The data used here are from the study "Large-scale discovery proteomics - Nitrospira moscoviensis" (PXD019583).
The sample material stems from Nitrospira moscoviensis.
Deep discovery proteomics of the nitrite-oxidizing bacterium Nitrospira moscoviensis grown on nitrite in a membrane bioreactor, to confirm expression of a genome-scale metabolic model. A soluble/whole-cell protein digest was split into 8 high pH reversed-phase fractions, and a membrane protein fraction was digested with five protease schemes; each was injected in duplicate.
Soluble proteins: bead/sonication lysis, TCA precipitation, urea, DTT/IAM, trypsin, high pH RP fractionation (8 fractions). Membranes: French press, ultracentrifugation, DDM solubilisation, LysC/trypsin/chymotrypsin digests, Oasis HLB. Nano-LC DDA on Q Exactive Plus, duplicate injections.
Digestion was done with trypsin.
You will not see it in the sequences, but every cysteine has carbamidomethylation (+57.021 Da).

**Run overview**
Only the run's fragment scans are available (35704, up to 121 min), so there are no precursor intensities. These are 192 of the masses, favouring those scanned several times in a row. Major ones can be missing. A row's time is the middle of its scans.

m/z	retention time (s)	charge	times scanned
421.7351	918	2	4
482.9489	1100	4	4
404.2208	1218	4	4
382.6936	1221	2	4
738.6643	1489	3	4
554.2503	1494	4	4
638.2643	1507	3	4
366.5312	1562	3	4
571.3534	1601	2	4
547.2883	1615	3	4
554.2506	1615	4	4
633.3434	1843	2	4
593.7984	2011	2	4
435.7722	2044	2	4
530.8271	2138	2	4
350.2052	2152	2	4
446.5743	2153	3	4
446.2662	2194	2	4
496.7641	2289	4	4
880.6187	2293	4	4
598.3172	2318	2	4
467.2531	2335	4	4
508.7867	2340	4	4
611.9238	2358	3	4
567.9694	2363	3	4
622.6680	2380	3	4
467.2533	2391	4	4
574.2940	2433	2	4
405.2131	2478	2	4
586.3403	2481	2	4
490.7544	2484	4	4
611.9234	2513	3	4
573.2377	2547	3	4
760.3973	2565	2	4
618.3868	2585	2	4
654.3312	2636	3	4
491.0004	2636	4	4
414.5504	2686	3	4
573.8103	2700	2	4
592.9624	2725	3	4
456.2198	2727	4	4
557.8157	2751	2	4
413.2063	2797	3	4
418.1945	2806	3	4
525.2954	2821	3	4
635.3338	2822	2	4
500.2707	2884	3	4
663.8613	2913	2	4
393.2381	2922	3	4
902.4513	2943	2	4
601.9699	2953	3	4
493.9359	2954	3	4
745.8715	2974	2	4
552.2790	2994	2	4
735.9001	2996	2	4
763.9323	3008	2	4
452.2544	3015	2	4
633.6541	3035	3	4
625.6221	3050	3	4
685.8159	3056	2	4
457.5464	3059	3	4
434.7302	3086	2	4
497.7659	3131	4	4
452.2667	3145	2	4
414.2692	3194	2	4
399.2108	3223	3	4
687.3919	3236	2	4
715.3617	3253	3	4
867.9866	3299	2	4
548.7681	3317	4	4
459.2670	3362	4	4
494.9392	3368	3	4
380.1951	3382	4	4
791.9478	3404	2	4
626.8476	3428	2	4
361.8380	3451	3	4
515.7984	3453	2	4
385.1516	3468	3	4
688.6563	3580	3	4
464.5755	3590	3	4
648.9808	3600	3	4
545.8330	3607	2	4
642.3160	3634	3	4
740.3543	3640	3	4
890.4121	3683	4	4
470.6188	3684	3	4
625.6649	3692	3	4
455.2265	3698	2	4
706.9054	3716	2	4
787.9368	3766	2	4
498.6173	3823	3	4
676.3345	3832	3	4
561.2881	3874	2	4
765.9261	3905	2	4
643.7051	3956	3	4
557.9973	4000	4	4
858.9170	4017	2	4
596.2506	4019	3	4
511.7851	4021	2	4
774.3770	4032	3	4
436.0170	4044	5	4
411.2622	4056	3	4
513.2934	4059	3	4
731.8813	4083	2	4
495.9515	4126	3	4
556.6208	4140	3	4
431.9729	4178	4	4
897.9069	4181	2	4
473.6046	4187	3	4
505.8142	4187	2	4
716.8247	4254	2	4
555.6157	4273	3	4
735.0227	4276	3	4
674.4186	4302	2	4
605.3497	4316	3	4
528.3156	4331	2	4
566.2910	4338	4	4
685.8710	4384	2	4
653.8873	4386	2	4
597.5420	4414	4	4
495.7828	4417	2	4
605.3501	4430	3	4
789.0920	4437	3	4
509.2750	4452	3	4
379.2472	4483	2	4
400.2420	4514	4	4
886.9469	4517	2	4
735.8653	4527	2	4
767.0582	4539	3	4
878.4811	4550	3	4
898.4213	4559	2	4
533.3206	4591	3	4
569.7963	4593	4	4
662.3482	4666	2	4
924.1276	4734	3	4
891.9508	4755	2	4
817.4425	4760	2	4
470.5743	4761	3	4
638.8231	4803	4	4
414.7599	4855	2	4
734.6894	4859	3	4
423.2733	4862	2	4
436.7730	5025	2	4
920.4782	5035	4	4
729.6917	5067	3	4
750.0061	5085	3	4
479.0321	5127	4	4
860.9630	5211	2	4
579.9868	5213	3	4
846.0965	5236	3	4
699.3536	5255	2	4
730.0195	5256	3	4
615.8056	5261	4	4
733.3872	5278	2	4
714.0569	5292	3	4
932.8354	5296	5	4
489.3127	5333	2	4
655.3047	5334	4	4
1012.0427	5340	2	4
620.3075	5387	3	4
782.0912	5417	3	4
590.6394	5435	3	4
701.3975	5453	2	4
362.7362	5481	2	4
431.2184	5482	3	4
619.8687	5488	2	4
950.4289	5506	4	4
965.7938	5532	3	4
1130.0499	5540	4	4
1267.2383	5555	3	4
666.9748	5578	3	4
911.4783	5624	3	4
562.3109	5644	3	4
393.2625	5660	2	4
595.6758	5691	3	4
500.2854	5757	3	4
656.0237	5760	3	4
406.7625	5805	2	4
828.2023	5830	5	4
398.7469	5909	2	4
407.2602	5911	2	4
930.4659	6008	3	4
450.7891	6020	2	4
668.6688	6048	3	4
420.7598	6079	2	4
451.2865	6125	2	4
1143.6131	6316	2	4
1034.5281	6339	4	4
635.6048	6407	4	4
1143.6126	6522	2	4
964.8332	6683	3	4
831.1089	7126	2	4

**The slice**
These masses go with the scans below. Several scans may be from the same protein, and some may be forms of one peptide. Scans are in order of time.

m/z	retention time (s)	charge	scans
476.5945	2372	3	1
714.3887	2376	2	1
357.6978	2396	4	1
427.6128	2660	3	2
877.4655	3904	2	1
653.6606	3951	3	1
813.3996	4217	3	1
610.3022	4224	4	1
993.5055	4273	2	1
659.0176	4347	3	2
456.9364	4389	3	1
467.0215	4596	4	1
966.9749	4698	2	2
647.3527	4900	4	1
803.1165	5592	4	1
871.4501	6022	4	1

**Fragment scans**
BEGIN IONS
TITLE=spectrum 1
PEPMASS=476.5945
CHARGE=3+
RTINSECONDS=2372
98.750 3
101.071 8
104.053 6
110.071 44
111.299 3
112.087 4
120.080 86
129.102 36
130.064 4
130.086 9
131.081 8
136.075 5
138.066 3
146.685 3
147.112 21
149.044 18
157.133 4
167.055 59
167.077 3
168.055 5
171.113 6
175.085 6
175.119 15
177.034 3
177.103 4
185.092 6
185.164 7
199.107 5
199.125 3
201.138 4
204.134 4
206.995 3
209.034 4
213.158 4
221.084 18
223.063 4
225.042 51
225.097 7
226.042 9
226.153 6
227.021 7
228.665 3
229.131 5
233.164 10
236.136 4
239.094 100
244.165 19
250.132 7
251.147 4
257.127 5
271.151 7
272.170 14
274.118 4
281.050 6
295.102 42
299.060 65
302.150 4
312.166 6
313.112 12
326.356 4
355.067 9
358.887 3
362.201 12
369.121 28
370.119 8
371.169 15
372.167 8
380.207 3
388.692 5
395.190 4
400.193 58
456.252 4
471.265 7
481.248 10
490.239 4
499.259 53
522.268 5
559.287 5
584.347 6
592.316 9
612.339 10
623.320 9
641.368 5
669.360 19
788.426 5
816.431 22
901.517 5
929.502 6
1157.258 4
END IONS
Best match: RNEVLGFLHSQK
P(correct): 99%
From: Methionine--tRNA ligase (metG, A0A0K2GGT8)
Peaks accounted for: 101.07 (Q immonium) | 110.07 (H immonium) | 112.09 (R-NH3 immonium) | 120.08 (F immonium) | 129.10 (y1-H2O) | 130.09 (y1-NH3) | 147.11 (y1) | 250.13 (b4 2+) | 271.15 (b2) | 362.20 (y3) | 380.21 (y6 2+) | 400.19 (b3) | 456.25 (b8-H2O 2+) | 471.27 (a4) | 481.25 (b4-H2O) | 499.26 (b4) | 584.35 (a5) | 612.34 (b5) | 641.37 (a6) | 669.36 (b6) | 816.43 (b7) | 901.52 (a8) | 929.50 (b8)

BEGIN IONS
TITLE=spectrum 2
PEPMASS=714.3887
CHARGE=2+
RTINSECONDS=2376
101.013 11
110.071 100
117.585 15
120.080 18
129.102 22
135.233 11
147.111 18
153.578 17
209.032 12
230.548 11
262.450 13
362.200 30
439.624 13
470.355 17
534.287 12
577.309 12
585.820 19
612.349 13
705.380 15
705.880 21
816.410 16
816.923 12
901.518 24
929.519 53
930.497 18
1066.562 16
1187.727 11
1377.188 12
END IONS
Same neutral mass as scan 1, in a different charge state and at about the same time. Recurring here: scan 1's b5, b8, y1 and y3.
Best match: RNEVLGFLHSQK
P(correct): 90%
From: Methionine--tRNA ligase (metG, A0A0K2GGT8)
Peaks accounted for: 110.07 (H immonium) | 120.08 (F immonium) | 129.10 (y1-H2O) | 147.11 (y1) | 362.20 (y3) | 577.31 (b10 2+) | 612.35 (b5) | 705.38 (precursor-H2O 2+) | 705.88 (precursor-NH3 2+) | 901.52 (a8) | 929.52 (b8) | 1066.56 (b9)

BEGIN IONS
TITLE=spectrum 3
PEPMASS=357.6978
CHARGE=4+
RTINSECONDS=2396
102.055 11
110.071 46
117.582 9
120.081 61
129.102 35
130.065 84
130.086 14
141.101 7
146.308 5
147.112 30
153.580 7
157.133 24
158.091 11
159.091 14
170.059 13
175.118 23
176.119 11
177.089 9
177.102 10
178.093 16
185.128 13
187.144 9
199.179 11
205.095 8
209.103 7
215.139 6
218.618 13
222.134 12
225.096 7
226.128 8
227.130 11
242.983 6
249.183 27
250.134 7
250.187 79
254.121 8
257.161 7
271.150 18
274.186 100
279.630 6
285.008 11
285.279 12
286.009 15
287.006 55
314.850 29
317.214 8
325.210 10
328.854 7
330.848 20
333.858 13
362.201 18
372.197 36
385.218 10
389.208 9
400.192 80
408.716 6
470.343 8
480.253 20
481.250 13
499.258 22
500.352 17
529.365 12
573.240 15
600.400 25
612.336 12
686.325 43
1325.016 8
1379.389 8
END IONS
The same neutral mass as scan 1, in a different charge state and at about the same time. Shared peaks include scan 1's b2, b3, b4, b4 2+, b5, y1 and y3.
Best match: RNEVLGFLHSQK
P(correct): 99%
From: Methionine--tRNA ligase (metG, A0A0K2GGT8)
Peaks accounted for: 102.06 (E immonium) | 110.07 (H immonium) | 120.08 (F immonium) | 129.10 (y1-H2O) | 130.09 (y1-NH3) | 147.11 (y1) | 250.13 (b4 2+) | 254.12 (b2-NH3) | 257.16 (y2-H2O) | 271.15 (b2) | 362.20 (y3) | 372.20 (a3) | 400.19 (b3) | 408.72 (b7 2+) | 481.25 (b4-H2O) | 499.26 (b4) | 612.34 (b5)

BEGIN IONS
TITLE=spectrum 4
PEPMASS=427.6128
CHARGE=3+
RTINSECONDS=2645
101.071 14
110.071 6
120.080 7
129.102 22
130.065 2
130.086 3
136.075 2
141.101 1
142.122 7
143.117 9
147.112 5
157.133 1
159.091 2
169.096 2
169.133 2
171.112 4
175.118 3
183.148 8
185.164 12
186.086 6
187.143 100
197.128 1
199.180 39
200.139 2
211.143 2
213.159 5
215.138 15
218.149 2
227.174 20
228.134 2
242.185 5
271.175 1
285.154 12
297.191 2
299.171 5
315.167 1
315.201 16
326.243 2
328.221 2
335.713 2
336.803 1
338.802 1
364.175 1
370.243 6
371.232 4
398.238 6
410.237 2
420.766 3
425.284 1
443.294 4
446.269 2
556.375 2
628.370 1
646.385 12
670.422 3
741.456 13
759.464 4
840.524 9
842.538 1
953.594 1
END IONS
Best match: TIIIVANLKPAK
P(correct): 99%
From: Methionine--tRNA ligase (metG, A0A0K2GGT8)
Peaks accounted for: 129.10 (y1-H2O) | 130.09 (y1-NH3) | 141.10 (internal-PA-CO) | 143.12 (internal-VA-CO) | 147.11 (y1) | 169.10 (internal-PA) | 171.11 (internal-VA) | 185.16 (internal-IV-CO) | 186.09 (internal-AN) | 187.14 (a2) | 197.13 (b2-H2O) | 199.18 (internal-II-CO) | 200.14 (y2-H2O) | 213.16 (internal-IV) | 215.14 (b2) | 218.15 (y2) | 227.17 (internal-II) | 228.13 (internal-NL) | 242.19 (internal-LK) | 285.15 (internal-VAN) | 297.19 (y3-H2O) | 299.17 (internal-ANL) | 315.20 (y3) | 326.24 (internal-IIV) | 328.22 (b3) | 335.71 (y6 2+) | 371.23 (y7 2+) | 398.24 (internal-IVAN) | 420.77 (y8 2+) | 425.28 (y4-H2O) | 443.29 (y4) | 556.38 (y5) | 670.42 (y6) | 741.46 (y7) | 840.52 (y8)

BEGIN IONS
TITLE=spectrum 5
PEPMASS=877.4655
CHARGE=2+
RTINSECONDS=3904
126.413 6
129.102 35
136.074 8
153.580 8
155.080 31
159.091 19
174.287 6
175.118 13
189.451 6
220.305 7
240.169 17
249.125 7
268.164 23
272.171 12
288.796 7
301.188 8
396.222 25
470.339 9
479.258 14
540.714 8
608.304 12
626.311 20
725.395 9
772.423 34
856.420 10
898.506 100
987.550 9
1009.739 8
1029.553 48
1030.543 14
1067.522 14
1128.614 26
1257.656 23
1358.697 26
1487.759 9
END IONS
Best match: PGIQTEVMPGLAAGSVAR
P(correct): 90%
From: Putative lipopolysaccharide transport protein B: ATP-binding component of ABC superfamily (lptB, A0A0K2G9P8)
Peaks accounted for: 155.08 (b2) | 175.12 (y1) | 240.17 (a3) | 268.16 (b3) | 396.22 (b4) | 479.26 (b5-H2O) | 608.30 (b6-H2O) | 626.31 (b6) | 856.42 (b8) | 898.51 (y10) | 1029.55 (y11) | 1128.61 (y12) | 1257.66 (y13) | 1358.70 (y14)

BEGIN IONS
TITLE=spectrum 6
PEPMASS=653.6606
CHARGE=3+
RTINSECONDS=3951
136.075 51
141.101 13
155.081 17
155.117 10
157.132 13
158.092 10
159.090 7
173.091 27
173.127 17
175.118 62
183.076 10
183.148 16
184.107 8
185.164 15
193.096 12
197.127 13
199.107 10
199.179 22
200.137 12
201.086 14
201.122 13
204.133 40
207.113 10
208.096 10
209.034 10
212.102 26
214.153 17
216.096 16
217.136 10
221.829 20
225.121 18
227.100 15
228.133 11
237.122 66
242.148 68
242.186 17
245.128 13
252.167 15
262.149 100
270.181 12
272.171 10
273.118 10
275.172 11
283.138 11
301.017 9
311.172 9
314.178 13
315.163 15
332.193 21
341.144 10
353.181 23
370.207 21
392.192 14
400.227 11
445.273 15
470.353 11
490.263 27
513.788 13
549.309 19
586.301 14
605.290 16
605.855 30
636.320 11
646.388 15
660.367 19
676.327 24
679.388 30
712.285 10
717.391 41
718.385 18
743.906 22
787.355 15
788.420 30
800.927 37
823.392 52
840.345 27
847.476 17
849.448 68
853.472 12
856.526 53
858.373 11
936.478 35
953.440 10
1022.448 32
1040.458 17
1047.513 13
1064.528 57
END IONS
Best match: EAMGGFHGALSLAGSQLQGK
P(correct): 90%
From: Rhodanese domain-containing protein (NITMOv2_1005, A0A0K2GA36)
Peaks accounted for: 173.09 (a2) | 183.08 (b2-H2O) | 201.09 (b2) | 204.13 (y2) | 315.16 (y3-NH3) | 332.19 (y3) | 445.27 (y4) | 660.37 (y6) | 712.29 (b7-H2O) | 717.39 (y7) | 788.42 (y8) | 840.35 (b9-H2O) | 858.37 (b9) | 953.44 (b10-H2O) | 1040.46 (b11-H2O)

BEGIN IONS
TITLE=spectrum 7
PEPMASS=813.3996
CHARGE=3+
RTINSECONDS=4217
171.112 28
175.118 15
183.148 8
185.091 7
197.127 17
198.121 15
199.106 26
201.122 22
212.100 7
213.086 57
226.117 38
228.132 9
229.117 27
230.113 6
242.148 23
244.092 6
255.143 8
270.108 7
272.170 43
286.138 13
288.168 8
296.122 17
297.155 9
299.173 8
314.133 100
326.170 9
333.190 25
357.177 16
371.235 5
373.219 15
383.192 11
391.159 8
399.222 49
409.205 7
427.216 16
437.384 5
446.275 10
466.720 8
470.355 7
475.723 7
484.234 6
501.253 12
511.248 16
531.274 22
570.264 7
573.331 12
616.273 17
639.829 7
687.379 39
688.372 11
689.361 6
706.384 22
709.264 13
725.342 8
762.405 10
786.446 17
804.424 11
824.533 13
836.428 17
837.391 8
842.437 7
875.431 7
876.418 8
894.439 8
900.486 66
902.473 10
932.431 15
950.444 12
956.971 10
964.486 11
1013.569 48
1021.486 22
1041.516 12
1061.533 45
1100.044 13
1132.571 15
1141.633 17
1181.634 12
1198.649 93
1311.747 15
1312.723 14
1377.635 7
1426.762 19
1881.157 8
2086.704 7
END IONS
Best match: AGIDPQAHCDKLAPQFQDLWK
P(correct): 99%
From: Methionine--tRNA ligase (metG, A0A0K2GGT8)
Peaks accounted for: 242.15 (b3) | 333.19 (y2) | 357.18 (b4) | 446.28 (y3) | 531.27 (y8 2+) | 687.38 (y11 2+) | 689.36 (y5) | 836.43 (y6) | 875.43 (b16 2+) | 964.49 (y7) | 1041.52 (y17 2+) | 1061.53 (y8) | 1132.57 (y9) | 1377.64 (b13)
Further peaks fit a co-eluting peptide: TPDIGQLNVNSLTPR [z=2] - 175.12 (y1) | 199.11 (b2) | 272.17 (y2) | 314.13 (b3) | 373.22 (y3) | 427.22 (b4) | 573.33 (y5) | 786.45 (y7) | 900.49 (y8) | 1013.57 (y9) | 1141.63 (y10) | 1198.65 (y11) | 1426.76 (y13)

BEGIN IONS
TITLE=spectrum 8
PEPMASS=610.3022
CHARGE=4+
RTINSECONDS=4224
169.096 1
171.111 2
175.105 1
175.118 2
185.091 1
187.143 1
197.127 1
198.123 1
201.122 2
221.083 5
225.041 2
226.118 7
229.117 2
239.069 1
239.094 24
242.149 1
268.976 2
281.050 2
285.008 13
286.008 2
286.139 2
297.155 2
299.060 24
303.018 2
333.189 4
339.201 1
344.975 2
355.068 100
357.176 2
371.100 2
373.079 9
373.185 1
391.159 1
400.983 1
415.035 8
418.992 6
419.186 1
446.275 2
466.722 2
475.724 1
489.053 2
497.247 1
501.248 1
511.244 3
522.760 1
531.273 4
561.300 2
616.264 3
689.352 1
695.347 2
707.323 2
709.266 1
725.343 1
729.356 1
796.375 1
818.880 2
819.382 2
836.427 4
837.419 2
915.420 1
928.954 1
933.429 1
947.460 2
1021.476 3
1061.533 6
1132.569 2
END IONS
Same neutral mass as scan 7, at another charge and at about the same time. Recurring here: that scan's b4, y2, y3, y5, y6, y8, y8 2+ and y9.
Best match: AGIDPQAHCDKLAPQFQDLWK
P(correct): 90%
From: Methionine--tRNA ligase (metG, A0A0K2GGT8)
Peaks accounted for: 242.15 (b3) | 333.19 (y2) | 357.18 (b4) | 446.28 (y3) | 522.76 (y8-NH3 2+) | 531.27 (y8 2+) | 561.30 (y4) | 689.35 (y5) | 836.43 (y6) | 928.95 (y15 2+) | 947.46 (y7-NH3) | 1061.53 (y8) | 1132.57 (y9)

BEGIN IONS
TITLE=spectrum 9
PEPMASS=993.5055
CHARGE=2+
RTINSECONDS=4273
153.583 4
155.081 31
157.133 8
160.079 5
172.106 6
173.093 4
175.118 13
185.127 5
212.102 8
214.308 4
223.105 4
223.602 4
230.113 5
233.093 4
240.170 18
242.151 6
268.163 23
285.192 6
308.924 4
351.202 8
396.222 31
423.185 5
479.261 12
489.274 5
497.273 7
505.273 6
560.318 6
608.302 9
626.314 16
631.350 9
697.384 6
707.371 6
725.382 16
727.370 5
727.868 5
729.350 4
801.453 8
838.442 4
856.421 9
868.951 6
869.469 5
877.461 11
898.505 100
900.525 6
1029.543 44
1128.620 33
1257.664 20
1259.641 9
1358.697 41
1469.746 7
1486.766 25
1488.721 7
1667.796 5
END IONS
Compared with scan 5, the neutral mass is about 232.08 Da heavier. Recurring here: that scan's y1, y10, y11, y12, y13 and y14.
Best match: MTPGIQTEVMPGLAAGSVAR
P(correct): 99%
From: Putative lipopolysaccharide transport protein B: ATP-binding component of ABC superfamily (lptB, A0A0K2G9P8)
Peaks accounted for: 155.08 (internal-PG) | 157.13 (internal-LA-CO) | 175.12 (y1) | 185.13 (internal-LA) | 212.10 (internal-QT-H2O) | 230.11 (internal-QT) | 233.09 (b2) | 268.16 (internal-PGI) | 396.22 (internal-PGIQ) | 489.27 (y5) | 560.32 (y6) | 626.31 (internal-PGIQTE) | 631.35 (y7) | 729.35 (b7) | 801.45 (y9) | 868.95 (y18-NH3 2+) | 877.46 (y18 2+) | 898.51 (y10) | 1029.54 (y11) | 1128.62 (y12) | 1257.66 (y13) | 1358.70 (y14) | 1469.75 (y15-NH3) | 1486.77 (y15)

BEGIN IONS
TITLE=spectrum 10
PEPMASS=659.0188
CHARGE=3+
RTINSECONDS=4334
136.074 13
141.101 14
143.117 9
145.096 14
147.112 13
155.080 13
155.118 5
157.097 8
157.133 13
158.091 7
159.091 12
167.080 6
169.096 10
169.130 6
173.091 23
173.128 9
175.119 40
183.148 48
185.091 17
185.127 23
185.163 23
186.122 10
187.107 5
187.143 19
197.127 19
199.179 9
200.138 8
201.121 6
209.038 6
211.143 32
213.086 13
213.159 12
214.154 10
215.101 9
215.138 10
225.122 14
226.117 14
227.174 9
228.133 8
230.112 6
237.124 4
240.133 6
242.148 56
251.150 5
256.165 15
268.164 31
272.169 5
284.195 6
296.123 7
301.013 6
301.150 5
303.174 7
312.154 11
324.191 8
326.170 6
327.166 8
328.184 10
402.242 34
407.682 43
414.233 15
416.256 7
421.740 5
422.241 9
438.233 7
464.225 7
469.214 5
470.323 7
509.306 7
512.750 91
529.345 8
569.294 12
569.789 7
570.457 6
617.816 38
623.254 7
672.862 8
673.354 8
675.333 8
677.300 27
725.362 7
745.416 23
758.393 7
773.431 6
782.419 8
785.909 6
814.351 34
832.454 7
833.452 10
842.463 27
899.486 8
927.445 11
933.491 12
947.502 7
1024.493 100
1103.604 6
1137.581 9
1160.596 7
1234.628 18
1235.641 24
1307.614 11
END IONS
Best match: ATLQLVDPLPLHCDVGAR
P(correct): 99%
From: Rhodanese domain-containing protein (NITMOv2_1005, A0A0K2GA36)
Peaks accounted for: 145.10 (a2) | 155.08 (b2-H2O) | 157.10 (internal-VG) | 158.09 (y1-NH3) | 173.09 (b2) | 175.12 (y1) | 183.15 (internal-PL-CO) | 185.09 (internal-DP-CO) | 185.16 (internal-LV-CO) | 187.11 (internal-VD-CO) | 187.14 (internal-TL-CO) | 197.13 (internal-TL-H2O) | 211.14 (internal-PL) | 213.09 (internal-DP) | 213.16 (internal-LV) | 214.15 (internal-LQ-CO) | 215.10 (internal-VD) | 215.14 (internal-TL) | 228.13 (internal-VGA) | 242.15 (internal-LQ) | 251.15 (internal-LH) | 268.16 (b3-H2O) | 303.17 (y3) | 312.15 (internal-VDP) | 326.17 (internal-DPL) | 328.18 (internal-LVD) | 402.24 (y4) | 407.68 (y7 2+) | 414.23 (b4) | 464.23 (y8 2+) | 509.31 (b5-H2O) | 512.75 (y9 2+) | 569.29 (y10 2+) | 617.82 (y11 2+) | 623.25 (internal-PLHCD) | 675.33 (y12 2+) | 677.30 (y6) | 814.35 (y7) | 927.45 (y8) | 1024.49 (y9) | 1137.58 (y10) | 1234.63 (y11) | 1235.64 (y11 isotope)

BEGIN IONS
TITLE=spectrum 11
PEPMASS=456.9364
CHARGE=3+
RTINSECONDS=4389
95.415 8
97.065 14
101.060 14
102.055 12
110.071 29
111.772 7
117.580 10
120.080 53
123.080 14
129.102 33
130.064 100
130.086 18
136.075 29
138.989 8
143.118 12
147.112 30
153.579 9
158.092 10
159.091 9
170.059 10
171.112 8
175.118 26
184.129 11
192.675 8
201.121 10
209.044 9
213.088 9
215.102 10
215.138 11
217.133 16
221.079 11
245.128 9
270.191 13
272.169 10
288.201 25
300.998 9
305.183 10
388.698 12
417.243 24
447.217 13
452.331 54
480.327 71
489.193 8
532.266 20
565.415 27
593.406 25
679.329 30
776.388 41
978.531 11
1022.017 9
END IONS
Best match: RLPILPFDELR
P(correct): 99%
From: Rhodanese domain-containing protein (NITMOv2_1005, A0A0K2GA36)
Peaks accounted for: 102.06 (E immonium) | 120.08 (F immonium) | 158.09 (y1-NH3) | 175.12 (y1) | 270.19 (b2) | 288.20 (y2) | 388.70 (y6 2+) | 417.24 (y3) | 452.33 (a4) | 480.33 (b4) | 489.19 (internal-PFDE) | 532.27 (y4) | 565.42 (a5) | 593.41 (b5) | 776.39 (y6)

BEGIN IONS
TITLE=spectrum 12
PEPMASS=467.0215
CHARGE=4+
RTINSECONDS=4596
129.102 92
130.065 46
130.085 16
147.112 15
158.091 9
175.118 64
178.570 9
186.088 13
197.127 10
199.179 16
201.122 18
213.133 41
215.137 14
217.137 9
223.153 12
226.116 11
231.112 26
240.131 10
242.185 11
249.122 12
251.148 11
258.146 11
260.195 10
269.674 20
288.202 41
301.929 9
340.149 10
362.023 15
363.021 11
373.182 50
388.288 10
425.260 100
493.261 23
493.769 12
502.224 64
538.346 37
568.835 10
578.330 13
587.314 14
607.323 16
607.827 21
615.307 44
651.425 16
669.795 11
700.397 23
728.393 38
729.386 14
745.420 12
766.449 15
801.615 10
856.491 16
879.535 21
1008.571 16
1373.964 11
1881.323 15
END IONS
Best match: RTDELLKELDLLHIR as its M+1 isotope
P(correct): 99%
From: Putative lipopolysaccharide transport protein B: ATP-binding component of ABC superfamily (lptB, A0A0K2G9P8)
Peaks accounted for: 158.09 (y1-NH3) | 175.12 (y1) | 213.13 (y3 2+) | 223.15 (internal-LH-CO) | 240.13 (internal-KE-H2O) | 242.19 (internal-LK) | 251.15 (internal-LH) | 258.15 (internal-KE) | 269.67 (y4 2+) | 288.20 (y2) | 373.18 (b3) | 425.26 (y3) | 493.26 (b8 2+) | 502.22 (b4) | 538.35 (y4) | 568.84 (y9 2+) | 587.31 (a5) | 607.32 (b10 2+) | 607.83 (b10 2+ isotope) | 615.31 (b5) | 651.43 (y5) | 700.40 (a6) | 728.39 (b6) | 766.45 (y6) | 856.49 (b7) | 879.54 (y7) | 1008.57 (y8)

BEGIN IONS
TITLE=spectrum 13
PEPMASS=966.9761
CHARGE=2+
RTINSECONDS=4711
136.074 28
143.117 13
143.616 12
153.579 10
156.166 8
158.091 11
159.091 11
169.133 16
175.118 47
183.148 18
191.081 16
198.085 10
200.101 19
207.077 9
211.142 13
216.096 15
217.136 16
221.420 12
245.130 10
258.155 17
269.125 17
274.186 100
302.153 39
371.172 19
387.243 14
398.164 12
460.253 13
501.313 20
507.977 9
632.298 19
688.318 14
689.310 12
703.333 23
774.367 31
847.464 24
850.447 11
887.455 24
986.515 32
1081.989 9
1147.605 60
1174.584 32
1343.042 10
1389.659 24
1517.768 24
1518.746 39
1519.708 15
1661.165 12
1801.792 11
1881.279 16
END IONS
Best match: LMGIESQGMVLAAGDADVR
P(correct): 99%
From: Methionine--tRNA ligase (metG, A0A0K2GGT8)
Peaks accounted for: 158.09 (y1-NH3) | 175.12 (y1) | 198.09 (internal-SQ-H2O) | 200.10 (internal-AAG) | 216.10 (internal-SQ) | 217.14 (a2) | 245.13 (b2) | 274.19 (y2) | 302.15 (b3) | 460.25 (y4) | 632.30 (y6) | 703.33 (y7) | 774.37 (y8) | 887.46 (y9) | 986.52 (y10) | 1174.58 (y12) | 1389.66 (y14)

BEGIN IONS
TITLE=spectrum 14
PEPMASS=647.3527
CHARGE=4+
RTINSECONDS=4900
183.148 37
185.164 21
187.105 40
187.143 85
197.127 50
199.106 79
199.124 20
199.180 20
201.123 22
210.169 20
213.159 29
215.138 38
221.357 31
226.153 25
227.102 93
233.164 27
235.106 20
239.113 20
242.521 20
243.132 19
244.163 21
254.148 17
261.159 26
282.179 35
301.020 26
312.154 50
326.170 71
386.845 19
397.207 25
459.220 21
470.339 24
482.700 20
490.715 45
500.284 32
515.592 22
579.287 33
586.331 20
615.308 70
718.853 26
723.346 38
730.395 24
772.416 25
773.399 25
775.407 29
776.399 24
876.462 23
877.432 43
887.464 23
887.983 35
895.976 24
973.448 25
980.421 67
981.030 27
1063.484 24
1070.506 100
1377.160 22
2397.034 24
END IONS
Best match: VSLPEVAVQILHTKPGGIDESGGGPK as its M+1 isotope
P(correct): 90%
From: Rhodanese domain-containing protein (NITMOv2_1005, A0A0K2GA36)
Peaks accounted for: 187.11 (b2) | 226.15 (y2-H2O) | 244.16 (y2) | 282.18 (b3-H2O) | 718.85 (y15 2+) | 730.40 (y22 3+) | 775.41 (y16 2+) | 887.46 (y18-NH3 2+) | 895.98 (y18 2+) | 973.45 (y11) | 981.03 (y20 2+) | 1070.51 (y12)

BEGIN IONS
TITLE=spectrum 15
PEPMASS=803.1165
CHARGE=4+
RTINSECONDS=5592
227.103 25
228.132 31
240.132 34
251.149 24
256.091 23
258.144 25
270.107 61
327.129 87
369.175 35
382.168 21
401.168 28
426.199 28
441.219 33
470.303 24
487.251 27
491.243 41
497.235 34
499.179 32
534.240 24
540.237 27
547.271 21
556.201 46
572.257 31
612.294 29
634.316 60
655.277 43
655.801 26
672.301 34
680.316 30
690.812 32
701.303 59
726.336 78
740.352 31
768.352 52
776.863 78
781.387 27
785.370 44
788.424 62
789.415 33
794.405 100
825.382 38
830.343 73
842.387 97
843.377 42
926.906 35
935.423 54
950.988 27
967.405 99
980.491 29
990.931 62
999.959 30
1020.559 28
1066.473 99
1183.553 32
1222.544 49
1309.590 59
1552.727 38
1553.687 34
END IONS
Best match: DSAGNAGVIGPGDVQWMTAASGVVHEEMHER as its M+2 isotope
P(correct): 55%
Close rivals: DSAGN[Deamidated]AGVIGPGDVQWMTAASGVVHEEMHER as its M+1 isotope, probability 45%
From: Putative Quercetin 2,3-dioxygenase (NITMOv2_0011, A0A0K2G6A6)
Fragments explained for the leading candidate: 228.13 (internal-VQ) | 256.09 (b3-H2O) | 270.11 (internal-PGD) | 327.13 (internal-GPGD) | 369.18 (internal-PGDV) | 441.22 (y3) | 497.24 (internal-PGDVQ) | 499.18 (b6-NH3) | 556.20 (b7-NH3) | 572.26 (y4) | 655.28 (b8-NH3) | 672.30 (b8) | 690.81 (y12 2+) | 701.30 (y5) | 726.34 (y13 2+) | 768.35 (b9-NH3) | 776.86 (y14 2+) | 785.37 (b9) | 825.38 (b10-NH3) | 830.34 (y6) | 842.39 (b10) | 926.91 (y16-NH3 2+) | 935.42 (y16 2+) | 967.41 (y7) | 990.93 (y17-NH3 2+) | 1066.47 (y8) | 1183.55 (y21 2+) | 1222.54 (y10) | 1309.59 (y11) | 1552.73 (y14)

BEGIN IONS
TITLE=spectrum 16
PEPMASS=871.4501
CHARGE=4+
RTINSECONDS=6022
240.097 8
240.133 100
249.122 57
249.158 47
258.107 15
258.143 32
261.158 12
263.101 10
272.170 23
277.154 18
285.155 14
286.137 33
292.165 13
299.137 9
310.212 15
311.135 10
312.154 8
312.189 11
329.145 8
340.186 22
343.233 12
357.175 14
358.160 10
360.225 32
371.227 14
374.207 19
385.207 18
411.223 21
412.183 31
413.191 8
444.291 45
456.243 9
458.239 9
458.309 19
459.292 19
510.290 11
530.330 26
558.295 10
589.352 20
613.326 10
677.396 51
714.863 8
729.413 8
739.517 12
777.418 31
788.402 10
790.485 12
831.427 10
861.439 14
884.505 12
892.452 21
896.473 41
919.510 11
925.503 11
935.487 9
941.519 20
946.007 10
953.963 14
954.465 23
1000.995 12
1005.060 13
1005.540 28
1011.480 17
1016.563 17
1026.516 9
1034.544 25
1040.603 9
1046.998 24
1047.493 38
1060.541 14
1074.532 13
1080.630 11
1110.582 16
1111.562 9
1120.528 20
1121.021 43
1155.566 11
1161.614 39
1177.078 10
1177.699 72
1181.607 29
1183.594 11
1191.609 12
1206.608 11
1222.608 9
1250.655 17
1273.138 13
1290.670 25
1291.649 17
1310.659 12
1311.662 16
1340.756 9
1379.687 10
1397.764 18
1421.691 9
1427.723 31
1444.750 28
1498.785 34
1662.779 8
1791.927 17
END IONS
Best match: TFYITTPIYYVNDVPHIGHAYTTVAADVLAR as its M+1 isotope
P(correct): 90%
From: Methionine--tRNA ligase (metG, A0A0K2GGT8)
Peaks accounted for: 249.12 (b2) | 258.11 (internal-AAD) | 286.14 (internal-ADV) | 312.15 (internal-DVP) | 312.19 (internal-TPI) | 329.15 (internal-VND) | 357.18 (internal-VAAD) | 374.21 (internal-PIY) | 412.18 (b3) | 458.31 (y4) | 896.47 (y17 2+) | 946.01 (y18 2+) | 953.96 (b16-H2O 2+) | 954.47 (b16-NH3 2+) | 1016.56 (y10) | 1060.54 (y20 2+) | 1161.61 (y11-H2O) | 1191.61 (y22 2+) | 1250.66 (y12) | 1273.14 (y23 2+) | 1427.72 (y14-NH3) | 1444.75 (y14) | 1791.93 (y17)

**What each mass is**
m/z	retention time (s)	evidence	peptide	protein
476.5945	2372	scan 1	RNEVLGFLHSQK	metG
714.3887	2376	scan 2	RNEVLGFLHSQK	metG
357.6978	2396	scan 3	RNEVLGFLHSQK	metG
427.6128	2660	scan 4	TIIIVANLKPAK	metG
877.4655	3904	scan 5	PGIQTEVMPGLAAGSVAR	lptB
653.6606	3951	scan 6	EAMGGFHGALSLAGSQLQGK	Rhodanese domain-containing protein (A0A0K2GA36)
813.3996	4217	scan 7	AGIDPQAHCDKLAPQFQDLWK	metG
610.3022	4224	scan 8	AGIDPQAHCDKLAPQFQDLWK	metG
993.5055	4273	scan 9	MTPGIQTEVMPGLAAGSVAR	lptB
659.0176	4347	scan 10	ATLQLVDPLPLHCDVGAR	Rhodanese domain-containing protein (A0A0K2GA36)
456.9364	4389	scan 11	RLPILPFDELR	Rhodanese domain-containing protein (A0A0K2GA36)
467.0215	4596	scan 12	RTDELLKELDLLHIR as its M+1 isotope	lptB
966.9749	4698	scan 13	LMGIESQGMVLAAGDADVR	metG
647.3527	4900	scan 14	VSLPEVAVQILHTKPGGIDESGGGPK as its M+1 isotope	Rhodanese domain-containing protein (A0A0K2GA36)
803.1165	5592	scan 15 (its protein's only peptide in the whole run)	DSAGNAGVIGPGDVQWMTAASGVVHEEMHER as its M+2 isotope (uncertain)	Putative Quercetin 2,3-dioxygenase (A0A0K2G6A6) (rests on one peptide)
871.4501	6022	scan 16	TFYITTPIYYVNDVPHIGHAYTTVAADVLAR as its M+1 isotope	metG

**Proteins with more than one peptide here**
- Scans 1, 2, 3, 4, 7, 8, 13 and 16: 5 peptides of Methionine--tRNA ligase (metG, A0A0K2GGT8). These scans cover residues 6-36, 65-85, 189-200 and 616-646 of its 662 residues.
- Scans 5, 9 and 12: 3 peptides of Putative lipopolysaccharide transport protein B: ATP-binding component of ABC superfamily (lptB, A0A0K2G9P8). These scans cover residues 1-20 and 136-150 of its 260 residues.
- Scans 6, 10, 11 and 14: 4 peptides of Rhodanese domain-containing protein (NITMOv2_1005, A0A0K2GA36). These scans cover residues 98-123, 142-152, 446-465 and 487-504 of its 933 residues.